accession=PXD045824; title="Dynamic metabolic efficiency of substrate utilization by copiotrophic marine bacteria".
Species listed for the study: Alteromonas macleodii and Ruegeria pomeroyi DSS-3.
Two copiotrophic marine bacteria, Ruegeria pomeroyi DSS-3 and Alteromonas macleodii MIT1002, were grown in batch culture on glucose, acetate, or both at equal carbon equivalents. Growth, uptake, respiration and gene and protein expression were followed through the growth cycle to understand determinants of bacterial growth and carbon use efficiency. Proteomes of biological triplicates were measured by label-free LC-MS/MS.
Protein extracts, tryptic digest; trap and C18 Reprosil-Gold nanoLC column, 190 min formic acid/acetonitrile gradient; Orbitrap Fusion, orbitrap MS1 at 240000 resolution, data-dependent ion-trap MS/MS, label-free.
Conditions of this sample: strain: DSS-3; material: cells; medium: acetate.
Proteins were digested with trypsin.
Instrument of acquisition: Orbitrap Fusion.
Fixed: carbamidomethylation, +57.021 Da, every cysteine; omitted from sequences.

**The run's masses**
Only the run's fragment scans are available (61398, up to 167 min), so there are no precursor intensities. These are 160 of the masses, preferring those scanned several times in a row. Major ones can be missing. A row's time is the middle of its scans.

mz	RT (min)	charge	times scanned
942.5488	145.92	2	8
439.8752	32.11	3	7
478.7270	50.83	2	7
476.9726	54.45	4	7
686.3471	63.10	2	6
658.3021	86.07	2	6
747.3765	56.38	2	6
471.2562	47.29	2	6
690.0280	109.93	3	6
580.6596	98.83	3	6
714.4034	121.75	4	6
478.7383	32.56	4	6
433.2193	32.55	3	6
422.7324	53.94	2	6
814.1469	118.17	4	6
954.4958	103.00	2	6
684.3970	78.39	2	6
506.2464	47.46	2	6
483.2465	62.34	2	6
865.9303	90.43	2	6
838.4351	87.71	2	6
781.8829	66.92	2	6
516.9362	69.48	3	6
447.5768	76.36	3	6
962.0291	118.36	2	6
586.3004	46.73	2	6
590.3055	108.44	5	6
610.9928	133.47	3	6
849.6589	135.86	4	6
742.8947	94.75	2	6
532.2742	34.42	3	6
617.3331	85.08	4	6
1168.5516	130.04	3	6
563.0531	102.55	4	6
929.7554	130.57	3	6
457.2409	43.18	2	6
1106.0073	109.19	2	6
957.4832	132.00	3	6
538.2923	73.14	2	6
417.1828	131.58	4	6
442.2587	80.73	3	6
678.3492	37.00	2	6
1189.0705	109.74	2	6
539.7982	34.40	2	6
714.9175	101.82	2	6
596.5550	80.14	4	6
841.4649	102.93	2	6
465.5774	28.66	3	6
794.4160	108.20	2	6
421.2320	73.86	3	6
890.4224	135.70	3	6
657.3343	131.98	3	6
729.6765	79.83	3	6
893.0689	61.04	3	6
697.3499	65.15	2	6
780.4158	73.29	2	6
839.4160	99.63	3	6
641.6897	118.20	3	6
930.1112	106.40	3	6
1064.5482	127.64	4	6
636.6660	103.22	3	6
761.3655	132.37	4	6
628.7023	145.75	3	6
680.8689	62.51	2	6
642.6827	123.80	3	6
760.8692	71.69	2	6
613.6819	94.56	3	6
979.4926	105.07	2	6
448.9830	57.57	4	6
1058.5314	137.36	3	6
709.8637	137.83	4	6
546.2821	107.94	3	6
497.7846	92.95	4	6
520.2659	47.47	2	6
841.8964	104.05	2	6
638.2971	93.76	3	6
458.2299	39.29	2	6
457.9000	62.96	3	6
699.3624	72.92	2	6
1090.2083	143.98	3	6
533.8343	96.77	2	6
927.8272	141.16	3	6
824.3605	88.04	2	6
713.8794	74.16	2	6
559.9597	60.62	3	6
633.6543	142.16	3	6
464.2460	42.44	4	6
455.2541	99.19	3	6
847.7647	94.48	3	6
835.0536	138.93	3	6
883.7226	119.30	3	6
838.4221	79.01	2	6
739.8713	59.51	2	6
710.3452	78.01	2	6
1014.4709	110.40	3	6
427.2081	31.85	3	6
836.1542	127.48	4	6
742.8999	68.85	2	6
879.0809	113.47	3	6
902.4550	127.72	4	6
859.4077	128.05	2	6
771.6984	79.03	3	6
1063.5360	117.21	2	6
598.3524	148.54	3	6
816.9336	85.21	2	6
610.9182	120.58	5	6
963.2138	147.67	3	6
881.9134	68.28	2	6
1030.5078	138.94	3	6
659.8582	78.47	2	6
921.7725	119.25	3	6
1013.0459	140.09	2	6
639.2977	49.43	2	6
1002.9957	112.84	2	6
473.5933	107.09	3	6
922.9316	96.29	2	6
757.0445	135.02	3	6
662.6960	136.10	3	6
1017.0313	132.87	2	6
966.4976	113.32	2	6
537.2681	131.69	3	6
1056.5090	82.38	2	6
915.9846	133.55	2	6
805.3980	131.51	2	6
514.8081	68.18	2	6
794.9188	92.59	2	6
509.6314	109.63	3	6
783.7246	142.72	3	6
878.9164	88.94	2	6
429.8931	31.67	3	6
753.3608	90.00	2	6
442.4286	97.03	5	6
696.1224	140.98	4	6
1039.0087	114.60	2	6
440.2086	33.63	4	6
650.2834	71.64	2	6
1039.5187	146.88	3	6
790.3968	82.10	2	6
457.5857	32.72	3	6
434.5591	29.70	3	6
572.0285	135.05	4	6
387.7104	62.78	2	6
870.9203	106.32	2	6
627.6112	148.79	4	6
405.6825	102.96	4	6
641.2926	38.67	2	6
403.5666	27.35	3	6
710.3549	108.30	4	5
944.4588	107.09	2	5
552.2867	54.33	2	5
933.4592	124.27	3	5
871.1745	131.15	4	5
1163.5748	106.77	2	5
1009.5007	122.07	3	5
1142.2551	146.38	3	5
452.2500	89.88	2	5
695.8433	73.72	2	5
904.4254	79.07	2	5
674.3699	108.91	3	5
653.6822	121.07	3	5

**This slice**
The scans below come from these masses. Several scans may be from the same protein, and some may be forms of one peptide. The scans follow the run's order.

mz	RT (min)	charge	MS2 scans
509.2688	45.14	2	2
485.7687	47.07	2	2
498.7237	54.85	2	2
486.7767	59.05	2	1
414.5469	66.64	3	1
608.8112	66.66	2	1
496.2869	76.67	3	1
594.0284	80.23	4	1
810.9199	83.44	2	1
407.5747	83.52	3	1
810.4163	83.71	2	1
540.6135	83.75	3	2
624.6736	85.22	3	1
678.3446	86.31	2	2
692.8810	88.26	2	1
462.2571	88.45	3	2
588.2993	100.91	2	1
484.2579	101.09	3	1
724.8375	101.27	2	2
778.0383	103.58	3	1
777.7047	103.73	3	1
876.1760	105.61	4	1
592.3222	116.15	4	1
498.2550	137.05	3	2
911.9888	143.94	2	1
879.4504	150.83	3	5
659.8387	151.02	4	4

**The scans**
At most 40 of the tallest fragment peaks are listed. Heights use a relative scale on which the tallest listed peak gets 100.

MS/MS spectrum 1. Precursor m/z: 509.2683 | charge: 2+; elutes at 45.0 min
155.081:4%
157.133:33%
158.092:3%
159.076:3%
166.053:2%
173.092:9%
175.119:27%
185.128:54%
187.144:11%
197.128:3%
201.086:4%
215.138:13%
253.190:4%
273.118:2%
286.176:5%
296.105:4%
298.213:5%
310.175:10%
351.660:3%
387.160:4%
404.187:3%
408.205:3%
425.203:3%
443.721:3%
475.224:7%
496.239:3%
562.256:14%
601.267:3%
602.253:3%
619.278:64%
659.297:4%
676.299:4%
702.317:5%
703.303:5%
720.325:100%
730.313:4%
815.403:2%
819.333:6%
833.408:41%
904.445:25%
Ion assignments: {"y7": 720.325, "y6": 619.278, "b2": 185.128, "y8": 833.408, "a2": 157.133, "y1": 175.119, "y9": 904.445, "y5": 562.256, "int(IT)": 215.138, "int(IT-CO)": 187.144, "y4": 475.224, "y7-NH3": 703.303, "int(AIT)": 286.176, "b3": 298.213, "y7-H2O": 702.317, "y3-NH3": 387.160, "y3": 404.187, "int(IT-H2O)": 197.128, "y8-H2O 2+": 408.205, "y6-NH3": 602.253, "y6-H2O": 601.267, "y7-H2O 2+": 351.660, "int(TG)": 159.076, "y1-NH3": 158.092, "y9-H2O 2+": 443.721, "y2-NH3": 273.118, "y8-H2O": 815.403}
Ranking:
  IAITGSANDR [99%]
Source protein: Sulfite reductase, putative (SPO2634, Q5LQ62)

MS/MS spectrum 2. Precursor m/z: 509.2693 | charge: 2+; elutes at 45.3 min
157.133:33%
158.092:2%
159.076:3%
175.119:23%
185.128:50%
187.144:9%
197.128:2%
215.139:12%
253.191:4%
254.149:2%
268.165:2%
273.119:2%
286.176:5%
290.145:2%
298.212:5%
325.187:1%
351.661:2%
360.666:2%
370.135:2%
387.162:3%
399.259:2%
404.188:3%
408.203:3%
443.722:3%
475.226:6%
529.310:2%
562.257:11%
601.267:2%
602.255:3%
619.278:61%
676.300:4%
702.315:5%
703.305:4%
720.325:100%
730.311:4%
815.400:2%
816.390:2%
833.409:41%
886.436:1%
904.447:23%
Same precursor as scan 1 and at about the same time. Recurring here: scan 1's y1, y3, y4, y5, y6, y7, y8 and y9.
Ion assignments: {"y7": 720.325, "y6": 619.278, "b2": 185.128, "y8": 833.409, "a2": 157.133, "y1": 175.119, "y9": 904.447, "int(IT)": 215.139, "y5": 562.257, "int(IT-CO)": 187.144, "y4": 475.226, "y7-H2O": 702.315, "b3": 298.212, "int(AIT)": 286.176, "y7-NH3": 703.305, "y3-NH3": 387.162, "y3": 404.188, "y6-NH3": 602.255, "y9-H2O 2+": 443.722, "y8-H2O 2+": 408.203, "int(TG)": 159.076, "y8-H2O": 815.400, "y2-NH3": 273.119, "b4": 399.259, "y6-H2O": 601.267, "y7-H2O 2+": 351.661, "y8-NH3": 816.390, "y1-NH3": 158.092, "y7 2+": 360.666, "int(IT-H2O)": 197.128, "int(AIT-H2O)": 268.165, "y2": 290.145, "y9-H2O": 886.436}
Ranking:
  IAITGSANDR [99%]
Source protein: Sulfite reductase, putative (SPO2634, Q5LQ62)

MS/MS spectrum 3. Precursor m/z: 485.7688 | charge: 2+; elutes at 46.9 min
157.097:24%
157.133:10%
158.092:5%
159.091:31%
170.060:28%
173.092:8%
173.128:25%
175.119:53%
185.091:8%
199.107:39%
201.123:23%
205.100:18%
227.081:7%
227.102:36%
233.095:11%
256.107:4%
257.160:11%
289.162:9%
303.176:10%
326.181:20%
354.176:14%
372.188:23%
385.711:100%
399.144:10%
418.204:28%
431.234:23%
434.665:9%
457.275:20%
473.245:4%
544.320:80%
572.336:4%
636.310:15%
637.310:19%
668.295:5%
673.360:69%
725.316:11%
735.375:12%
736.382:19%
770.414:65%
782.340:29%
Ion assignments: {"y6 2+": 385.711, "y4": 544.320, "y5": 673.360, "y6": 770.414, "y1": 175.119, "int(PE-CO)": 199.107, "int(PE)": 227.102, "a2": 173.128, "int(SP-CO)": 157.097, "y3": 431.234, "b2": 201.123, "y2": 303.176, "int(SP)": 185.091, "y1-NH3": 158.092}
Ranking:
  LSPELQQR [99%]
Source protein: Selenide,water dikinase, putative (SPO2899, Q5LPE9)
Probably mixed in: WGGSYENR (2+), giving y2 289.162, y3 418.204, y5 668.295, y6 725.316, y7 782.340

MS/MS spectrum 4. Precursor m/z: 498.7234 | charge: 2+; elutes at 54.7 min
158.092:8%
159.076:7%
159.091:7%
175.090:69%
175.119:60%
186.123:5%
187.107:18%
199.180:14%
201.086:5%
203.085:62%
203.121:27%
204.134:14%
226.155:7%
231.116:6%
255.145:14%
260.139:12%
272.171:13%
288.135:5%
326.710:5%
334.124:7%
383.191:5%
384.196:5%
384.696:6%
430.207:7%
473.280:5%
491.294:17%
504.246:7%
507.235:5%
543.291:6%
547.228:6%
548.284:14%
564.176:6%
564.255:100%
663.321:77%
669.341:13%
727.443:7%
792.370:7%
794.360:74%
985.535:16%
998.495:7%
Ion assignments: {"y5": 564.255, "y6": 663.321, "y7": 794.360, "a2": 175.090, "b2": 203.085, "y1": 175.119, "int(MV-CO)": 203.121, "y1-NH3": 158.092, "b3": 334.124, "y5-NH3": 547.228, "int(MV)": 231.116, "y4": 507.235, "int(MVG)": 288.135}
Ranking:
  AMMVGNSMR [99%]
Source protein: Hydrolase, haloacid delahogenase-like family (SPO3657, Q5LMA6)

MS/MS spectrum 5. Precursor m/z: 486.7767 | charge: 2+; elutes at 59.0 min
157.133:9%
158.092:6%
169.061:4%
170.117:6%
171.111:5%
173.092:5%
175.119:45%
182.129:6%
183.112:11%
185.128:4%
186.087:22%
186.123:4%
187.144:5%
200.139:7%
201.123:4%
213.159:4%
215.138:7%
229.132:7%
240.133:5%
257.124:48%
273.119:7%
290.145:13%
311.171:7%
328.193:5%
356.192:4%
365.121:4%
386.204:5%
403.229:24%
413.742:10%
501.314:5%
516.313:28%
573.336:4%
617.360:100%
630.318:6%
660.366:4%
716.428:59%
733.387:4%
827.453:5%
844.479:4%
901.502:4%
Ion assignments: {"y5": 617.360, "y6": 716.428, "b3": 257.124, "y1": 175.119, "y4": 516.313, "y3": 403.229, "int(GQ)": 186.087, "y2": 290.145, "int(VT-H2O)": 183.112, "y7-H2O 2+": 413.742, "int(TL)": 215.138, "a3": 229.132, "y2-NH3": 273.119, "y1-NH3": 158.092, "y7-NH3": 827.453, "int(TL-CO)": 187.144, "y3-NH3": 386.204, "y8": 901.502, "y7": 844.479, "int(VT)": 201.123, "b4": 356.192}
Ranking:
  AGQVTLIDR [85%]
  GAQVTILDR [10%]
More than one peptide fits the precursor and some of the fragments.
Source protein: Selenide,water dikinase, putative (SPO2899, Q5LPE9)

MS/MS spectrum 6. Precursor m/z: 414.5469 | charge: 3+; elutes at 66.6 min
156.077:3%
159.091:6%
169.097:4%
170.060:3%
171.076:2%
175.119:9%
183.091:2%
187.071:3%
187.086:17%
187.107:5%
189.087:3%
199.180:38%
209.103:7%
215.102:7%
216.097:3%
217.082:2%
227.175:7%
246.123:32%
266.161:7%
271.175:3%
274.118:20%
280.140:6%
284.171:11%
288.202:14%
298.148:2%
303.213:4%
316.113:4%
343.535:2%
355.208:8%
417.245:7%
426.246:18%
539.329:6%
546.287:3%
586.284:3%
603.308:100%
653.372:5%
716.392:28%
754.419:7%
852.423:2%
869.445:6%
Ion assignments: {"a2": 246.123, "b2": 274.118, "y4": 426.246, "y2": 284.171, "y3": 355.208, "y2-H2O": 266.161, "y7": 754.419, "int(AAH)": 280.140, "y8": 869.445, "y5": 539.329, "imm. W": 159.091, "y6": 653.372, "y8-NH3": 852.423}
Ranking:
  SWVDTNIAAHK [99%]
Source protein: Sulfite reductase, putative (SPO2634, Q5LQ62)

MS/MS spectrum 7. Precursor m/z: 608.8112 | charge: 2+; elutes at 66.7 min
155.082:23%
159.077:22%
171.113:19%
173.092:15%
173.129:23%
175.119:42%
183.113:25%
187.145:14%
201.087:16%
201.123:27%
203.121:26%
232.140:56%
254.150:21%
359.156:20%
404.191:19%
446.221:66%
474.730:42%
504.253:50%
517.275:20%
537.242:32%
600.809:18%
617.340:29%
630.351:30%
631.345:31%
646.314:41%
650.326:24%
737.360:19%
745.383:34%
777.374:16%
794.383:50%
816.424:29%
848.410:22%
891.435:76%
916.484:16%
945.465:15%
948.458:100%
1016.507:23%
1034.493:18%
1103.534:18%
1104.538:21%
Ion assignments: {"y2": 232.140, "y1": 175.119, "y6": 646.314, "y7": 745.383, "y8": 816.424, "b2": 201.123, "b2-H2O": 183.113, "a2": 173.129, "y10": 1016.507, "b3-H2O": 254.150, "y11 M+1": 1104.538, "y5": 517.275, "int(SAEA)": 359.156, "y4": 404.191, "y11": 1103.534, "y9": 945.465}
Ranking:
  ISAEAVELGDGR [99%]
Source protein: Selenide,water dikinase, putative (SPO2899, Q5LPE9)
Probably mixed in: VGIGPGSICTTR (2+), giving y4 537.242, y5 650.326, y6 737.360, y7 794.383, y8 891.435, y9 948.458

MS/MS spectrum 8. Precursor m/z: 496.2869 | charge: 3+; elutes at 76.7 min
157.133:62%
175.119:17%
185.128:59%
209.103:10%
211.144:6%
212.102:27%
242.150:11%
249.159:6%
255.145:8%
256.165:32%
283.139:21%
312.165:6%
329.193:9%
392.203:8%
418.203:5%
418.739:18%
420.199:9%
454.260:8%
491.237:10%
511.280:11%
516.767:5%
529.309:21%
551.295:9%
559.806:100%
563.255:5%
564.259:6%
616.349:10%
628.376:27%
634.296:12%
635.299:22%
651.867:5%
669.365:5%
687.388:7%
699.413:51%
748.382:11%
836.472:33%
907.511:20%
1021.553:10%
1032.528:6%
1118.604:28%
Ion assignments: {"y11 2+": 559.806, "a2": 157.133, "b2": 185.128, "y7": 699.413, "y8": 836.472, "b3": 256.165, "y11": 1118.604, "int(PN)": 212.102, "y6": 628.376, "y5": 529.309, "int(PNA)": 283.139, "y9": 907.511, "y8 2+": 418.739, "y1": 175.119, "y10 2+": 511.280, "int(PNAHA)": 491.237, "y10": 1021.553, "int(AH)": 209.103, "y12 2+": 616.349, "y3": 329.193, "int(PNAH)": 420.199, "y11-NH3 2+": 551.295, "y9 2+": 454.260, "y2-NH3": 255.145, "y14 2+": 687.388, "y3-NH3": 312.165, "int(LP)": 211.144, "y13 2+": 651.867}
Ranking:
  LAALPNAHAVSLGPR [99%]
Source protein: Ribosomal RNA small subunit methyltransferase E (SPO3629, Q5LMD5)

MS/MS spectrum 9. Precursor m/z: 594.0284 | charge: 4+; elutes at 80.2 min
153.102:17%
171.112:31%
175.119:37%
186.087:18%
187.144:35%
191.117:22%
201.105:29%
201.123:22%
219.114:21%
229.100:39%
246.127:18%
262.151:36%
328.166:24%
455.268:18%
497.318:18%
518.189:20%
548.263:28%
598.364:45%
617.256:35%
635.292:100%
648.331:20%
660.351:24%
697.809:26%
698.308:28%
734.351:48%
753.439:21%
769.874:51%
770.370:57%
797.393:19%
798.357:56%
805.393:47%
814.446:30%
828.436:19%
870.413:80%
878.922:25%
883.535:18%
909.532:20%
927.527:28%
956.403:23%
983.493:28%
Ion assignments: {"y16-NH3 2+": 870.413, "y14 2+ M+1": 770.370, "y14 2+": 769.874, "y13 2+": 734.351, "y15 2+": 805.393, "y5": 598.364, "b6": 617.256, "y7": 814.446, "y8": 927.527, "y16 2+": 878.922, "int(PMV)": 328.166, "y11 2+": 648.331, "b5": 518.189, "y4": 497.318}
Ranking:
  SSDPMVFAAGDCAHLTDTPRPK [90%]
Source protein: Selenide,water dikinase, putative (SPO2899, Q5LPE9)

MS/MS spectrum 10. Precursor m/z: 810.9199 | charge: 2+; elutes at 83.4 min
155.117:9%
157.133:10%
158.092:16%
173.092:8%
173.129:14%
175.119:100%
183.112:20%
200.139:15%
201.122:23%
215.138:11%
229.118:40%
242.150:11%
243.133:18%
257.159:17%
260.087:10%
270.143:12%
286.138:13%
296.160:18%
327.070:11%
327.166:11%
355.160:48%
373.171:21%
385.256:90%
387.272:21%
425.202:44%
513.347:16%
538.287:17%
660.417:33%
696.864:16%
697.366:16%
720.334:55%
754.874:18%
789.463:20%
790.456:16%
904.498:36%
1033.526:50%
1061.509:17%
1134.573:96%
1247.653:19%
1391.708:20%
Ion assignments: {"y1": 175.119, "y9": 1134.573, "y3": 385.256, "y8": 1033.526, "b4-H2O": 355.160, "b2": 229.118, "y7": 904.498, "y5": 660.417, "a2": 201.122, "b4": 373.171, "y6": 789.463, "y12": 1391.708, "y10": 1247.653, "y4": 513.347, "y1-NH3": 158.092, "b3": 286.138, "int(LT)": 215.138, "int(DGS)": 260.087}
Ranking:
  IDGSLTEDEFKPLR picked at isotope +1 [99%]
Source protein: Sulfite reductase, putative (SPO2634, Q5LQ62)

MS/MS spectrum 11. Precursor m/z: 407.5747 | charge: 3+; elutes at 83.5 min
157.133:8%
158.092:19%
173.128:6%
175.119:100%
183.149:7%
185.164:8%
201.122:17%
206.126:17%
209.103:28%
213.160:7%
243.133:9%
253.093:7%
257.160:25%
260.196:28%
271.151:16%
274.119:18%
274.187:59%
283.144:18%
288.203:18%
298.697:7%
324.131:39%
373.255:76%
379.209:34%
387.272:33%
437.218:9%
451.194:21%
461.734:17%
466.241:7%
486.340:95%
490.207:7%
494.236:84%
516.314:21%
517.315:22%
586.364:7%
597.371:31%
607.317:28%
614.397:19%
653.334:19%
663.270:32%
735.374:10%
Ion assignments: {"y1": 175.119, "y4": 486.340, "b5": 494.236, "y3": 373.255, "y2": 274.187, "b3": 324.131, "y5-NH3": 597.371, "b2": 209.103, "b6": 607.317, "y2-NH3": 257.160, "y1-NH3": 158.092, "y5": 614.397, "b7": 735.374, "b4": 437.218, "int(LV-CO)": 185.164, "int(HD)": 253.093, "a5": 466.241, "int(LV)": 213.160}
Ranking:
  AHDIGLQLVVR [99%]
Source protein: Sulfite reductase, putative (SPO2634, Q5LQ62)

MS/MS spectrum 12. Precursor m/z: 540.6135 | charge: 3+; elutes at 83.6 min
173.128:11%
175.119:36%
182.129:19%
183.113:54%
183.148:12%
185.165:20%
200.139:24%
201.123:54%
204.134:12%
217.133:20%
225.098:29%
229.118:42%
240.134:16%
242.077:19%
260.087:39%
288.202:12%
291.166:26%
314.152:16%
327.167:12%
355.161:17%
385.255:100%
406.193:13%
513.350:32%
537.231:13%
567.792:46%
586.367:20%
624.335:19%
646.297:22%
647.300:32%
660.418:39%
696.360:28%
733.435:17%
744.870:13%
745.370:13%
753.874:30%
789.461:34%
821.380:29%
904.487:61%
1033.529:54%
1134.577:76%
Ion assignments: {"y3": 385.255, "y9": 1134.577, "y7": 904.487, "a2": 201.123, "y8": 1033.529, "y9 2+": 567.792, "b2": 229.118, "y5": 660.418, "int(DGS)": 260.087, "y1": 175.119, "y6": 789.461, "y4": 513.350, "y13 2+": 753.874, "y12 2+": 696.360, "int(DGS-H2O)": 242.077, "y10 2+": 624.335, "b4-H2O": 355.161, "y13-H2O 2+ M+1": 745.370, "y13-H2O 2+": 744.870, "y2": 288.202}
Ranking:
  IDGSLTEDEFKPLR [99%]
Source protein: Sulfite reductase, putative (SPO2634, Q5LQ62)
Probably mixed in: IVSHTPIEVDHLGQVMDSGK (4+), giving y2 204.134, y3 291.166, y4 406.193, y5 537.231, y8 821.380

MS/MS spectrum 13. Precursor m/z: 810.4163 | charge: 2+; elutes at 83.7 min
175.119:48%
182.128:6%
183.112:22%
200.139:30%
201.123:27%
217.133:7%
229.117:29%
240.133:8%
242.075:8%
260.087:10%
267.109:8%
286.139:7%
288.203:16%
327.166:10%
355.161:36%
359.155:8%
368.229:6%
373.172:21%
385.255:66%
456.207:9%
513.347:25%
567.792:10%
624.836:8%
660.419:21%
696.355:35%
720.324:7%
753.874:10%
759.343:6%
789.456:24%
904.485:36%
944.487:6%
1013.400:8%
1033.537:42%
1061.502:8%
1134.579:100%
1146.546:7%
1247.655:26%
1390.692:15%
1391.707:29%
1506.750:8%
The same neutral mass as scan 12, in a different charge state and at about the same time. Recurring here: that scan's y5, y6, y7, y8, y9, y9 2+, y12 2+ and y13 2+.
Ion assignments: {"y9": 1134.579, "y3": 385.255, "y1": 175.119, "y8": 1033.537, "b4-H2O": 355.161, "y7": 904.485, "y12 2+": 696.355, "y12": 1391.707, "b2": 229.117, "a2": 201.123, "y10": 1247.655, "y4": 513.347, "y6": 789.456, "y5": 660.419, "b4": 373.172, "y2": 288.203, "int(DGS)": 260.087, "y9 2+": 567.792, "y13 2+": 753.874, "int(DGS-H2O)": 242.075, "y13": 1506.750, "b3": 286.139, "y3-NH3": 368.229}
Ranking:
  IDGSLTEDEFKPLR [99%]
Source protein: Sulfite reductase, putative (SPO2634, Q5LQ62)

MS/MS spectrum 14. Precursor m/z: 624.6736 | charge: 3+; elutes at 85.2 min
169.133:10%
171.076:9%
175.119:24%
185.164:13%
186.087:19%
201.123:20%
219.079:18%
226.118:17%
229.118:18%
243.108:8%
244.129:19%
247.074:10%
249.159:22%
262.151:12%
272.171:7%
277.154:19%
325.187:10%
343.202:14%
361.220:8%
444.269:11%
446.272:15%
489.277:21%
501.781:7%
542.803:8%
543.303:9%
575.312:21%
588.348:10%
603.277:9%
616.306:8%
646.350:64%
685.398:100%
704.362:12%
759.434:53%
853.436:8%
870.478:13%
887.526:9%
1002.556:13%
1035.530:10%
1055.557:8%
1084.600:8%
Ion assignments: {"y6": 685.398, "y1": 175.119, "a2": 249.159, "y4": 489.277, "int(VE-CO)": 201.123, "b2": 277.154, "int(GQ)": 186.087, "int(VE)": 229.118, "int(QP)": 226.118, "y6 2+": 343.202, "y8": 870.478, "b6": 704.362, "y2": 262.151, "y5": 588.348, "int(QPV)": 325.187, "y3": 361.220, "int(GQG)": 243.108, "y10": 1055.557}
Ranking:
  LYVEQALGQGQPVQVSR [90%]
Source protein: Ribosomal RNA small subunit methyltransferase E (SPO3629, Q5LMD5)

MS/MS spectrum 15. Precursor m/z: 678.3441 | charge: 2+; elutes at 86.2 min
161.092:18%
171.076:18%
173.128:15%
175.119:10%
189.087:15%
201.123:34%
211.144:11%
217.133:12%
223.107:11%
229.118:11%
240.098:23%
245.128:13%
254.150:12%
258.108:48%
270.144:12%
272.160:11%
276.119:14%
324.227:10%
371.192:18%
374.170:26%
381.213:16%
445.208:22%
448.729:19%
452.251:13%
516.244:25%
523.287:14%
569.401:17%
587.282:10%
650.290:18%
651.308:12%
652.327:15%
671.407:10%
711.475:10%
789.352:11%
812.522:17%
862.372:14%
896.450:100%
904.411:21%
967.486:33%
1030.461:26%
Ion assignments: {"y8": 896.450, "b3-H2O": 258.108, "y2-NH3": 201.123, "y9": 967.486, "int(PFE)": 374.170, "int(PFEAA)": 516.244, "int(APFE)": 445.208, "y8 2+": 448.729, "a2": 161.092, "b4-H2O": 371.192, "b2-H2O": 171.076, "y3": 381.213, "y6": 652.327, "b2": 189.087, "y5": 523.287, "b3": 276.119, "y4": 452.251, "int(PF)": 245.128, "int(PF-CO)": 217.133, "int(SLA-H2O)": 254.150, "int(SLA)": 272.160}
Ranking:
  TSSLAPFEAAYAK [99%]
Source protein: Sulfite reductase, putative (SPO2634, Q5LQ62)

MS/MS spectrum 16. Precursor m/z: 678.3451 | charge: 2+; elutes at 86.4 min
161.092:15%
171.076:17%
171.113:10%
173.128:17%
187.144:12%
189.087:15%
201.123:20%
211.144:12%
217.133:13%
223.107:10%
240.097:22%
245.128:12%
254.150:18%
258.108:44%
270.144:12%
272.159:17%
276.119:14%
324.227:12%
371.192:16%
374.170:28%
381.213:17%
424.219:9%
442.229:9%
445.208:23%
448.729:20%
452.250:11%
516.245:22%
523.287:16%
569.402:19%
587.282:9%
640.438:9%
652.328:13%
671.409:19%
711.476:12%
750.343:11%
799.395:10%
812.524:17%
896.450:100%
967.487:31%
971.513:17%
Same precursor as scan 15 and at about the same time. Recurring here: scan 15's b3, y3, y4, y5, y6, y8, y8 2+ and y9.
Ion assignments: {"y8": 896.450, "b3-H2O": 258.108, "y9": 967.487, "int(PFE)": 374.170, "int(APFE)": 445.208, "int(PFEAA)": 516.245, "y8 2+": 448.729, "y2-NH3": 201.123, "int(SLA-H2O)": 254.150, "b2-H2O": 171.076, "int(SLA)": 272.159, "y3": 381.213, "b4-H2O": 371.192, "y5": 523.287, "a2": 161.092, "b2": 189.087, "b3": 276.119, "y6": 652.328, "int(PF-CO)": 217.133, "int(PF)": 245.128, "y4": 452.250, "y7": 799.395, "b5-H2O": 442.229}
Ranking:
  TSSLAPFEAAYAK [99%]
Source protein: Sulfite reductase, putative (SPO2634, Q5LQ62)

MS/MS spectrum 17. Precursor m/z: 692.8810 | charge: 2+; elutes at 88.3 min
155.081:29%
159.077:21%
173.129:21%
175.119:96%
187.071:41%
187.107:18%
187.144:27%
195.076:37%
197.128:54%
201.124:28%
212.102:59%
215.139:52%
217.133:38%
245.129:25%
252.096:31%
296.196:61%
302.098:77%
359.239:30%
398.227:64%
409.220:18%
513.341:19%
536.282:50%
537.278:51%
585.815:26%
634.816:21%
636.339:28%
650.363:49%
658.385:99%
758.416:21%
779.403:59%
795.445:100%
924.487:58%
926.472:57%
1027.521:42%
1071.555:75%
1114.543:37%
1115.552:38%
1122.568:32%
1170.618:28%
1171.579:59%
Ion assignments: {"y7": 795.445, "y6": 658.385, "y1": 175.119, "y9": 1071.555, "y7 2+": 398.227, "b3-H2O": 296.196, "y8": 924.487, "b2-H2O": 197.128, "b2": 215.139, "y9 2+": 536.282, "y3": 359.239, "y10": 1170.618, "int(TV)": 201.124, "y11 2+": 636.339, "a2": 187.144, "y10 2+": 585.815, "int(TV-CO)": 173.129}
Ranking:
  ITVFEHGIEAIR [99%]
Source protein: Sulfite reductase, putative (SPO2634, Q5LQ62)
Probably mixed in: NPGSTFEIQSFR (2+), giving b2 212.102, y3 409.220, y4 537.278, y5 650.363, y6 779.403, y7 926.472, y8 1027.521, y9 1114.543, y10 1171.579

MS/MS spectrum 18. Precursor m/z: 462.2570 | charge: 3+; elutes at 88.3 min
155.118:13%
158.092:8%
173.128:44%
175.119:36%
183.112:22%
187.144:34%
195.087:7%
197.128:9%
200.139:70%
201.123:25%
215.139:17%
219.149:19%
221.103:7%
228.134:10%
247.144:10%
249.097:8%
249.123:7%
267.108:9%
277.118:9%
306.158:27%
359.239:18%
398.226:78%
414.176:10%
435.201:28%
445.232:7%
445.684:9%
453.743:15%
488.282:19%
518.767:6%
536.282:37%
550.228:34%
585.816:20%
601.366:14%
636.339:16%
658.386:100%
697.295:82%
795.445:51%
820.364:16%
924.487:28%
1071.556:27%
The same neutral mass as scan 17, in a different charge state and at about the same time. Shared peaks include scan 17's y6, y7, y7 2+, y8, y9, y9 2+, y10 2+ and y11 2+.
Ion assignments: {"y6": 658.386, "y7 2+": 398.226, "y7": 795.445, "int(TV-CO)": 173.128, "y9 2+": 536.282, "y1": 175.119, "a2": 187.144, "y8": 924.487, "y9": 1071.556, "int(TV)": 201.123, "int(TV-H2O)": 183.112, "y10 2+": 585.816, "y4": 488.282, "int(VF-CO)": 219.149, "y3": 359.239, "b2": 215.139, "y11 2+": 636.339, "y8-H2O 2+": 453.743, "y5": 601.366, "int(VF)": 247.144, "int(FEH)": 414.176, "int(EH)": 267.108, "b2-H2O": 197.128, "int(FE)": 277.118, "int(EH-H2O)": 249.097, "y1-NH3": 158.092, "int(FE-CO)": 249.123, "int(HG)": 195.087}
Ranking:
  ITVFEHGIEAIR [99%]
Source protein: Sulfite reductase, putative (SPO2634, Q5LQ62)

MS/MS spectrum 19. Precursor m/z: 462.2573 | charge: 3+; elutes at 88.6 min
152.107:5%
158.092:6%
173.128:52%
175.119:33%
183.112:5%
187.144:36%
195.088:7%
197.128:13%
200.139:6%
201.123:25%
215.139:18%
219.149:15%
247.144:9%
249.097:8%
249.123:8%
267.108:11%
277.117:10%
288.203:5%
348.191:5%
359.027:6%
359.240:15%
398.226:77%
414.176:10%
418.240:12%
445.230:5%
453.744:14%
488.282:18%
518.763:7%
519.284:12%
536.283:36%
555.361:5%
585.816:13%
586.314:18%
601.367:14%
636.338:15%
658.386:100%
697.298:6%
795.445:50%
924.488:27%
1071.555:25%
The same precursor as scan 18 and at about the same time. The peaks in common include scan 18's y6, y7, y7 2+, y8, y9, y9 2+, y10 2+ and y11 2+.
Ion assignments: {"y6": 658.386, "y7 2+": 398.226, "int(TV-CO)": 173.128, "y7": 795.445, "a2": 187.144, "y9 2+": 536.283, "y1": 175.119, "y8": 924.488, "y9": 1071.555, "int(TV)": 201.123, "y4": 488.282, "y10 2+ M+1": 586.314, "b2": 215.139, "int(VF-CO)": 219.149, "y3": 359.240, "y11 2+": 636.338, "y5": 601.367, "y8-H2O 2+": 453.744, "y10 2+": 585.816, "b2-H2O": 197.128, "int(EH)": 267.108, "int(FEH)": 414.176, "int(FE)": 277.117, "int(VF)": 247.144, "int(FE-CO)": 249.123, "int(EH-H2O)": 249.097, "int(HG)": 195.088, "y1-NH3": 158.092, "int(TV-H2O)": 183.112, "int(TVF)": 348.191, "y2": 288.203}
Ranking:
  ITVFEHGIEAIR [99%]
Source protein: Sulfite reductase, putative (SPO2634, Q5LQ62)

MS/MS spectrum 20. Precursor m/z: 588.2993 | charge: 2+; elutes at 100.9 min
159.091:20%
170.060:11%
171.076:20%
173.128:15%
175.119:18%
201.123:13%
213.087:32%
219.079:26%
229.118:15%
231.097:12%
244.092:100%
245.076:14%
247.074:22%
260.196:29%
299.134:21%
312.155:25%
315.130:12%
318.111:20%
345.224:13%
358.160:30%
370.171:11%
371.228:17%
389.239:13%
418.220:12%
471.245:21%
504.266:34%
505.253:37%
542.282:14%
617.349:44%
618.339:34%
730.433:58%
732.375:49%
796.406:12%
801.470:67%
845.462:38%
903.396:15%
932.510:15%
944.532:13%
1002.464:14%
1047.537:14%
Ion assignments: {"b3": 244.092, "y7": 801.470, "y6": 730.433, "y5": 617.349, "y4": 504.266, "int(LDE)": 358.160, "y2": 260.196, "int(LLDE)": 471.245, "int(ADM)": 318.111, "y3-H2O": 371.228, "y8": 932.510, "y9": 1047.537, "y3": 389.239}
Ranking:
  GADMALLDEIK [99%]
Source protein: Sulfite reductase, putative (SPO2634, Q5LQ62)

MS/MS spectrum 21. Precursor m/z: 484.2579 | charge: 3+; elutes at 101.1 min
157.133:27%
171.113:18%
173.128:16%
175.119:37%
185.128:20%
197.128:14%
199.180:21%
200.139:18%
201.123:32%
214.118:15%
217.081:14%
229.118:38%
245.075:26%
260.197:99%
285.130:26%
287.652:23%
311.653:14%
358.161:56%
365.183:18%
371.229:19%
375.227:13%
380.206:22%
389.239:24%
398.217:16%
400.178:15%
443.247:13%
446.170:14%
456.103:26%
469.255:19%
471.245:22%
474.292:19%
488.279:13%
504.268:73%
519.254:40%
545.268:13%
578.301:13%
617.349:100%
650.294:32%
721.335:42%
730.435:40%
Compared with scan 20, this peptide measures about 275.17 Da heavier. Recurring here: scan 20's y2, y3, y4, y5 and y6. Moved by the same mass: scan 20's b3 to 519.254 (b5 here).
Ion assignments: {"y5": 617.349, "y2": 260.197, "y4": 504.268, "int(LDE)": 358.161, "b7": 721.335, "b5": 519.254, "y6": 730.435, "int(LD)": 229.118, "b6": 650.294, "int(LD-CO)": 201.123, "int(AL-CO)": 157.133, "int(DE)": 245.075, "y3": 389.239, "int(LLDE)": 471.245, "int(AL)": 185.128, "y3-H2O": 371.229, "int(DE-CO)": 217.081}
Ranking:
  FKGADMALLDEIK [99%]
Source protein: Sulfite reductase, putative (SPO2634, Q5LQ62)

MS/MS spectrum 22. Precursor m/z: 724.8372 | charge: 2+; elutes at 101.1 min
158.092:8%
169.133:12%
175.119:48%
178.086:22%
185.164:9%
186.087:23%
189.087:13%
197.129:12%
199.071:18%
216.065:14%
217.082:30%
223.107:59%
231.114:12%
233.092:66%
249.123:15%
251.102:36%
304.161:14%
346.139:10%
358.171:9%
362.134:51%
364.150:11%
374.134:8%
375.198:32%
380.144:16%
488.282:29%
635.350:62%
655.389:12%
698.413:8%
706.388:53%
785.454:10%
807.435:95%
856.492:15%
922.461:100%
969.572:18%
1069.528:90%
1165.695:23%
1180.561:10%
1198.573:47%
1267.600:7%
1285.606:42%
Ion assignments: {"y8": 922.461, "y7": 807.435, "y9": 1069.528, "b2-H2O": 233.092, "y5": 635.350, "a2": 223.107, "y6": 706.388, "b3-H2O": 362.134, "y1": 175.119, "y10": 1198.573, "y11": 1285.606, "b2": 251.102, "y3": 375.198, "int(SE)": 217.082, "y4": 488.282, "int(SE-H2O)": 199.071, "b3": 380.144, "y2": 304.161, "int(SE-CO)": 189.087, "int(SEF)": 364.150, "y10-H2O": 1180.561, "int(SEF-H2O)": 346.139, "y3-NH3": 358.171, "y1-NH3": 158.092, "y11-H2O": 1267.600}
Ranking:
  YSEFDTAFLAER [99%]
Source protein: Sulfite reductase, putative (SPO2634, Q5LQ62)

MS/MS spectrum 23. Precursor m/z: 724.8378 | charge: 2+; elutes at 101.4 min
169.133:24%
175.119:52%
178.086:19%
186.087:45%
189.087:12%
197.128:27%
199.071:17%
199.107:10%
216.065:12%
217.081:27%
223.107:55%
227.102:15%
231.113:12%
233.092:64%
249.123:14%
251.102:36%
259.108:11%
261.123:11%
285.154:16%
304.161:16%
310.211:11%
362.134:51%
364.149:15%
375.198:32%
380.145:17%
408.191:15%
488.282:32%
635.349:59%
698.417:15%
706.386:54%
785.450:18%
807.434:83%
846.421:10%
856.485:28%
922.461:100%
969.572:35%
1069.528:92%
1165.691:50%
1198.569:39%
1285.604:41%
The same precursor as scan 22 and at about the same time. Recurring here: that scan's y4, y5, y6, y7, y8, y9, y10 and y11.
Ion assignments: {"y8": 922.461, "y9": 1069.528, "y7": 807.434, "b2-H2O": 233.092, "y5": 635.349, "a2": 223.107, "y6": 706.386, "y1": 175.119, "b3-H2O": 362.134, "y11": 1285.604, "y10": 1198.569, "b2": 251.102, "y4": 488.282, "y3": 375.198, "int(SE)": 217.081, "b3": 380.145, "int(SE-H2O)": 199.071, "y2": 304.161, "int(SEF)": 364.149, "int(SE-CO)": 189.087}
Ranking:
  YSEFDTAFLAER [99%]
Source protein: Sulfite reductase, putative (SPO2634, Q5LQ62)

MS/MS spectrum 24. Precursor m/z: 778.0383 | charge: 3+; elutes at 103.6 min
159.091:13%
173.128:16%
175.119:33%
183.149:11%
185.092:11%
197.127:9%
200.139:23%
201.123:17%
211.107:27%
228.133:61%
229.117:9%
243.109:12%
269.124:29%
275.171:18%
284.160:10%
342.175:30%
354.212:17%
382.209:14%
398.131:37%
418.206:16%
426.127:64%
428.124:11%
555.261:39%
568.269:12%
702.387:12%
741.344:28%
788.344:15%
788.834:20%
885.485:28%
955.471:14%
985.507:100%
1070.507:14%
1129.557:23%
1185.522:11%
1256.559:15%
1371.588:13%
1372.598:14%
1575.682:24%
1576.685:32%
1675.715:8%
Ion assignments: {"b2": 228.133, "y4": 555.261, "y1": 175.119, "y13 M+1": 1576.685, "b3": 342.175, "y5": 741.344, "b2-NH3": 211.107, "y13": 1575.682, "b11-NH3": 1129.557, "a2": 200.139, "int(TV)": 201.123, "int(TV-CO)": 173.128, "y3": 418.206, "y10": 1256.559, "y13 2+": 788.344, "y11 M+1": 1372.598, "y7": 955.471, "y8": 1070.507, "imm. W": 159.091, "y11": 1371.588, "int(QN)": 243.109, "y9": 1185.522}
Ranking:
  VQNLTTVGFDADDTLWHNER picked at isotope +1 [99%]
Source protein: Hydrolase, haloacid delahogenase-like family (SPO3657, Q5LMA6)

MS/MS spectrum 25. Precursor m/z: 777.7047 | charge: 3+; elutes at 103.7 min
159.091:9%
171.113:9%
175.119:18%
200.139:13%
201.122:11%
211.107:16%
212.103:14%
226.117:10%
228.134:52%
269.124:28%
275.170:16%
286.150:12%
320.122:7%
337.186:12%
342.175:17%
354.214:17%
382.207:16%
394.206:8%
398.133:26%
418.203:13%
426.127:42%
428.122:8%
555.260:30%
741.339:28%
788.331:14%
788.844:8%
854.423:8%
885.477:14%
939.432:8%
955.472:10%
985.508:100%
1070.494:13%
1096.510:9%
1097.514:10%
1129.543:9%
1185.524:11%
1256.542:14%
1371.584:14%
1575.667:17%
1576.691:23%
Ion assignments: {"b2": 228.134, "y4": 555.260, "y5": 741.339, "y1": 175.119, "b3": 342.175, "y13": 1575.667, "b2-NH3": 211.107, "y11": 1371.584, "a2": 200.139, "y8": 1070.494, "y3": 418.203, "y2-H2O": 286.150, "int(TV)": 201.122, "y9": 1185.524, "y7": 955.472, "imm. W": 159.091, "b11-NH3": 1129.543, "y6": 854.423, "int(GFD)": 320.122}
Ranking:
  VQNLTTVGFDADDTLWHNER [99%]
Source protein: Hydrolase, haloacid delahogenase-like family (SPO3657, Q5LMA6)

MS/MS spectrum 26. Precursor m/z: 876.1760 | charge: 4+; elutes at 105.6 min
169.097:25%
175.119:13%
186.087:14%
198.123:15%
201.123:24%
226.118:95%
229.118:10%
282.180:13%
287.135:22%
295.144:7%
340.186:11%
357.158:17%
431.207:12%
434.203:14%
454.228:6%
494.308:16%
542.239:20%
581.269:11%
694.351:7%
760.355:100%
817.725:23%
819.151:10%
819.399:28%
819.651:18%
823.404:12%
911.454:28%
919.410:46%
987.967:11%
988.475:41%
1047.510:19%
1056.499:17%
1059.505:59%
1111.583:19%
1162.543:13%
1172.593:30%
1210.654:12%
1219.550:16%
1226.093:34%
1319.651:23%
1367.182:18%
Ion assignments: {"y31 3+": 1059.505, "y9": 919.410, "y24 2+": 1226.093, "y27 3+": 911.454, "y32 4+ M+1": 819.399, "a2": 201.123, "y24 3+": 817.725, "int(PQMGQ)": 542.239, "y10": 1047.510, "y32 4+ M+2": 819.651, "int(PQM)": 357.158, "y21 2+": 1056.499, "y12": 1219.550, "int(PAL)": 282.180, "y11": 1162.543, "y20 2+": 987.967, "int(LPE)": 340.186, "y32 4+": 819.151, "b2": 229.118, "b4": 454.228}
Ranking:
  DLPQMGQPALPELHSAGLNEALGDKPLCGGCGAK [90%]
Source protein: Selenide,water dikinase, putative (SPO2899, Q5LPE9)
Probably mixed in: TGQFFIAIDPGATSGDR (2+), giving y1 175.119, b3 287.135, b4 434.203, b5 581.269, b6 694.351, y8 760.355, y12 1172.593, b13 1319.651

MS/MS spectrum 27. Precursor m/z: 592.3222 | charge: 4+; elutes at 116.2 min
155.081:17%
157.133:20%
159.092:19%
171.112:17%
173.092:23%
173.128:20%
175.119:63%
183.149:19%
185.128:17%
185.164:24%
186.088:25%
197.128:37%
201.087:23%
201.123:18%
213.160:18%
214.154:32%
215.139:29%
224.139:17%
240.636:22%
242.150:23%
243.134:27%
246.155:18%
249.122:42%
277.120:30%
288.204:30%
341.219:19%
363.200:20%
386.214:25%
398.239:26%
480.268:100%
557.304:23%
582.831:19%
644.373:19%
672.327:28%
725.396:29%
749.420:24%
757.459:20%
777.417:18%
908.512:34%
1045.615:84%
Ion assignments: {"y4": 480.268, "y9": 1045.615, "y1": 175.119, "a2": 214.154, "y13 2+": 749.420, "b2": 242.150, "y4 2+": 240.636, "y10-H2O 2+": 582.831, "y2": 246.155, "b2-H2O": 224.139}
Ranking:
  QLIEAGQEMLAHPIELLPHAR [90%]
Source protein: Hydrolase, haloacid delahogenase-like family (SPO3657, Q5LMA6)

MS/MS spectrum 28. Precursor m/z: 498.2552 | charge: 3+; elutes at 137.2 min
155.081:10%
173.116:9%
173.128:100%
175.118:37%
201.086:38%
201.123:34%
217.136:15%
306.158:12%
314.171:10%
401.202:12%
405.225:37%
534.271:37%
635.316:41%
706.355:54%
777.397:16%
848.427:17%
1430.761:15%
Ion assignments: {"a2": 173.128, "y6": 706.355, "y5": 635.316, "int(AE)": 201.086, "y4": 534.271, "y1": 175.118, "y3": 405.225, "b2": 201.123, "y8": 848.427, "y7": 777.397, "y2": 306.158, "b4": 401.202, "int(LAE)": 314.171}
Ranking:
  SLAEIMAAATEVMR [99%]
Source protein: Selenide,water dikinase, putative (SPO2899, Q5LPE9)

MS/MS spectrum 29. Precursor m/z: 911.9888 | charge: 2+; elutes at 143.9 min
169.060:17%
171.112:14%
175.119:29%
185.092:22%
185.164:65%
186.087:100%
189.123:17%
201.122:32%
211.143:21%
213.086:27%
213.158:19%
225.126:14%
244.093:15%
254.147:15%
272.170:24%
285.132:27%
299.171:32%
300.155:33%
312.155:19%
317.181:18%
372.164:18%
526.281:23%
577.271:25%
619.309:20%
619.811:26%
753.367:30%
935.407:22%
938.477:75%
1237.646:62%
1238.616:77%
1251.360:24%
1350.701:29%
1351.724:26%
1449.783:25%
Ion assignments: {"b9": 938.477, "b12": 1237.646, "y3-NH3": 300.155, "y3-H2O": 299.171, "b13": 1350.701, "b2": 285.132, "b12 2+ M+1": 619.811, "b14": 1449.783, "b10 2+": 526.281, "b12 2+": 619.309, "b3": 372.164, "y3": 317.181, "y2": 189.123, "y2-H2O": 171.112}
Ranking:
  FHSLPDLGALADLVGQLG [99%]
Source protein: Hydrolase, haloacid delahogenase-like family (SPO3657, Q5LMA6)

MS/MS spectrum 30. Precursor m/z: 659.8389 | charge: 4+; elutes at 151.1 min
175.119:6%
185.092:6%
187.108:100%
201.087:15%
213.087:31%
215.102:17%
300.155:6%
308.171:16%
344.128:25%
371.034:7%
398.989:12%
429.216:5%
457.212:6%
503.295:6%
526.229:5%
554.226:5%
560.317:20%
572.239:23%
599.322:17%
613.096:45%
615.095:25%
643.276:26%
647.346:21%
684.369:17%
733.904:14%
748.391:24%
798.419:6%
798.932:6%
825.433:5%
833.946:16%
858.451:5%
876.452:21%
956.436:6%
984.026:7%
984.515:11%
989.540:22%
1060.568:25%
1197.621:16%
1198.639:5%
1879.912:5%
Ion assignments: {"a2": 187.108, "int(PD)": 213.087, "int(PDMLDA)": 643.276, "int(PDM)": 344.128, "y10": 1060.568, "y7": 748.391, "int(PDMLD)": 572.239, "y9": 989.540, "y8": 876.452, "y6": 647.346, "y5": 560.317, "y11 2+": 599.322, "b2": 215.102, "y13 2+": 684.369, "y16 2+": 833.946, "y11": 1197.621, "int(GLH)": 308.171, "int(AE)": 201.087, "y14 2+": 733.904, "int(PD-CO)": 185.092, "y1": 175.119, "int(PDML)": 457.212, "y15 2+": 798.419, "y4": 503.295, "int(LDA)": 300.155, "y16-NH3 2+": 825.433, "y8-H2O": 858.451}
Ranking:
  DVPDMLDALAEVGLHAIQTSGNTIR [99%]
Source protein: Sulfite reductase, putative (SPO2634, Q5LQ62)

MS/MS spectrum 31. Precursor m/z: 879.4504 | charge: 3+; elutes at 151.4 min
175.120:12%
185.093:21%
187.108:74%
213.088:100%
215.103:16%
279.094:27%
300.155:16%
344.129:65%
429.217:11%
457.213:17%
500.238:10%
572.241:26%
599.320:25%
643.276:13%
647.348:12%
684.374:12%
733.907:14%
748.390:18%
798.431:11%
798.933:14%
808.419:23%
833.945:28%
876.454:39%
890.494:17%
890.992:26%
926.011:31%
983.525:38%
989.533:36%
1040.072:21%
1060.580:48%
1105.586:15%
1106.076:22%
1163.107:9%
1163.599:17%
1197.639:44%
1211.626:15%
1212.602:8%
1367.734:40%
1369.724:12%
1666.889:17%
The same neutral mass as scan 30, in a different charge state and at about the same time. The peaks in common include scan 30's y9, y10, y11, y11 2+, y13 2+, y14 2+, y15 2+ and y16 2+.
Ion assignments: {"int(PD)": 213.088, "a2": 187.108, "int(PDM)": 344.129, "y10": 1060.580, "y11": 1197.639, "y13": 1367.734, "y8": 876.454, "y19 2+": 983.525, "y9": 989.533, "y18 2+": 926.011, "y16 2+": 833.945, "int(PDMLD)": 572.241, "y17 2+ M+1": 890.992, "y11 2+": 599.320, "y20 2+": 1040.072, "int(PD-CO)": 185.093, "y7": 748.390, "int(PDML)": 457.213, "y17 2+": 890.494, "y22 2+ M+1": 1163.599, "y16": 1666.889, "b2": 215.103, "int(LDA)": 300.155, "y23 2+": 1211.626, "y21 2+": 1105.586, "y15 2+ M+1": 798.933, "y14 2+": 733.907, "int(PDMLDA)": 643.276, "y6": 647.348, "y1": 175.120, "y13 2+": 684.374, "y15 2+": 798.431, "y22 2+": 1163.107}
Ranking:
  DVPDMLDALAEVGLHAIQTSGNTIR [99%]
Source protein: Sulfite reductase, putative (SPO2634, Q5LQ62)

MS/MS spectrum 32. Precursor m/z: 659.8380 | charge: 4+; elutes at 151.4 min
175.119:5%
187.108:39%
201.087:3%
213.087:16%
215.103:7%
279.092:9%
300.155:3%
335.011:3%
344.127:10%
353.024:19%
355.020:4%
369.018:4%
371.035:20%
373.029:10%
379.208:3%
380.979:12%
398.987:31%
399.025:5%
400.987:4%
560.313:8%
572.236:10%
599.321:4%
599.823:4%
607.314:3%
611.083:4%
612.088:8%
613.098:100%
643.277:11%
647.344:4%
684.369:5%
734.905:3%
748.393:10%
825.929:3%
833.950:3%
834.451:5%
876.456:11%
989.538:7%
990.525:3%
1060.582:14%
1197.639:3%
The same precursor as scan 30 and at about the same time. The peaks in common include that scan's y7, y8, y9, y10, y11, y11 2+, y13 2+ and y16 2+.
Ion assignments: {"a2": 187.108, "y10": 1060.582, "y8": 876.456, "int(PDMLDA)": 643.277, "y7": 748.393, "int(PDM)": 344.127, "int(PDMLD)": 572.236, "y5": 560.313, "b2": 215.103, "y9": 989.538, "y13 2+": 684.369, "y1": 175.119, "y16 2+ M+1": 834.451, "y6": 647.344, "y11 2+ M+1": 599.823, "y11 2+": 599.321, "y11": 1197.639, "y16 2+": 833.950, "int(GLHA)": 379.208, "int(LDA)": 300.155}
Ranking:
  DVPDMLDALAEVGLHAIQTSGNTIR [90%]
Source protein: Sulfite reductase, putative (SPO2634, Q5LQ62)

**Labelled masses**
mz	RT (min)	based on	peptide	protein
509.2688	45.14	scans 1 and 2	IAITGSANDR	Sulfite reductase, putative (Q5LQ62)
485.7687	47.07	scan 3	LSPELQQR	Selenide,water dikinase, putative (Q5LPE9)
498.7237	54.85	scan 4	AMMVGNSMR	Hydrolase, haloacid delahogenase-like family (Q5LMA6)
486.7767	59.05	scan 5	AGQVTLIDR	Selenide,water dikinase, putative (Q5LPE9)
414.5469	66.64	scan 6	SWVDTNIAAHK	Sulfite reductase, putative (Q5LQ62)
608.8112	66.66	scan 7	ISAEAVELGDGR	Selenide,water dikinase, putative (Q5LPE9)
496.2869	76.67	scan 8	LAALPNAHAVSLGPR	Ribosomal RNA small subunit methyltransferase E (Q5LMD5)
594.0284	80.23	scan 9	SSDPMVFAAGDCAHLTDTPRPK	Selenide,water dikinase, putative (Q5LPE9)
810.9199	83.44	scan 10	IDGSLTEDEFKPLR picked at isotope +1	Sulfite reductase, putative (Q5LQ62)
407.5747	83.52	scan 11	AHDIGLQLVVR	Sulfite reductase, putative (Q5LQ62)
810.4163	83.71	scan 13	IDGSLTEDEFKPLR	Sulfite reductase, putative (Q5LQ62)
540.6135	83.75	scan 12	IDGSLTEDEFKPLR	Sulfite reductase, putative (Q5LQ62)
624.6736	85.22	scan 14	LYVEQALGQGQPVQVSR	Ribosomal RNA small subunit methyltransferase E (Q5LMD5)
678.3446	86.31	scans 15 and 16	TSSLAPFEAAYAK	Sulfite reductase, putative (Q5LQ62)
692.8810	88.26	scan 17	ITVFEHGIEAIR	Sulfite reductase, putative (Q5LQ62)
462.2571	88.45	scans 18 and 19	ITVFEHGIEAIR	Sulfite reductase, putative (Q5LQ62)
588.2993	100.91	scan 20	GADMALLDEIK	Sulfite reductase, putative (Q5LQ62)
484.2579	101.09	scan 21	FKGADMALLDEIK	Sulfite reductase, putative (Q5LQ62)
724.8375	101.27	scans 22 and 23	YSEFDTAFLAER	Sulfite reductase, putative (Q5LQ62)
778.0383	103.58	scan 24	VQNLTTVGFDADDTLWHNER picked at isotope +1	Hydrolase, haloacid delahogenase-like family (Q5LMA6)
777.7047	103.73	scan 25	VQNLTTVGFDADDTLWHNER	Hydrolase, haloacid delahogenase-like family (Q5LMA6)
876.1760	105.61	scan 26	DLPQMGQPALPELHSAGLNEALGDKPLCGGCGAK	Selenide,water dikinase, putative (Q5LPE9)
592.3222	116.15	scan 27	QLIEAGQEMLAHPIELLPHAR	Hydrolase, haloacid delahogenase-like family (Q5LMA6)
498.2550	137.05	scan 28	SLAEIMAAATEVMR	Selenide,water dikinase, putative (Q5LPE9)
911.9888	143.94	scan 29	FHSLPDLGALADLVGQLG	Hydrolase, haloacid delahogenase-like family (Q5LMA6)
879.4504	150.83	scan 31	DVPDMLDALAEVGLHAIQTSGNTIR	Sulfite reductase, putative (Q5LQ62)
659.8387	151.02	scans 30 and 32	DVPDMLDALAEVGLHAIQTSGNTIR	Sulfite reductase, putative (Q5LQ62)

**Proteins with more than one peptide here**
- Scans 1, 2, 6, 10, 11, 12, 13, 15, 16, 17, 18, 19, 20, 21, 22, 23, 30, 31 and 32: 10 peptides of Sulfite reductase, putative (SPO2634, Q5LQ62). These scans cover residues 4-15, 27-40, 100-124, 168-177, 182-192, 252-263, 277-289, 299-311 and 317-327 of its 554 residues.
- Scans 3, 5, 7, 9, 26 and 28: 6 peptides of Selenide,water dikinase, putative (SPO2899, Q5LPE9). These scans cover residues 180-188, 223-234, 273-294, 370-403 and 490-511 of its 719 residues.
- Scans 4, 24, 25, 27 and 29: 4 peptides of Hydrolase, haloacid delahogenase-like family (SPO3657, Q5LMA6). These scans cover residues 11-30, 97-117, 181-189 and 225-242 of its 242 residues.
- Scans 8 and 14: 2 peptides of Ribosomal RNA small subunit methyltransferase E (SPO3629, Q5LMD5). These scans cover residues 7-23 and 215-229 of its 251 residues.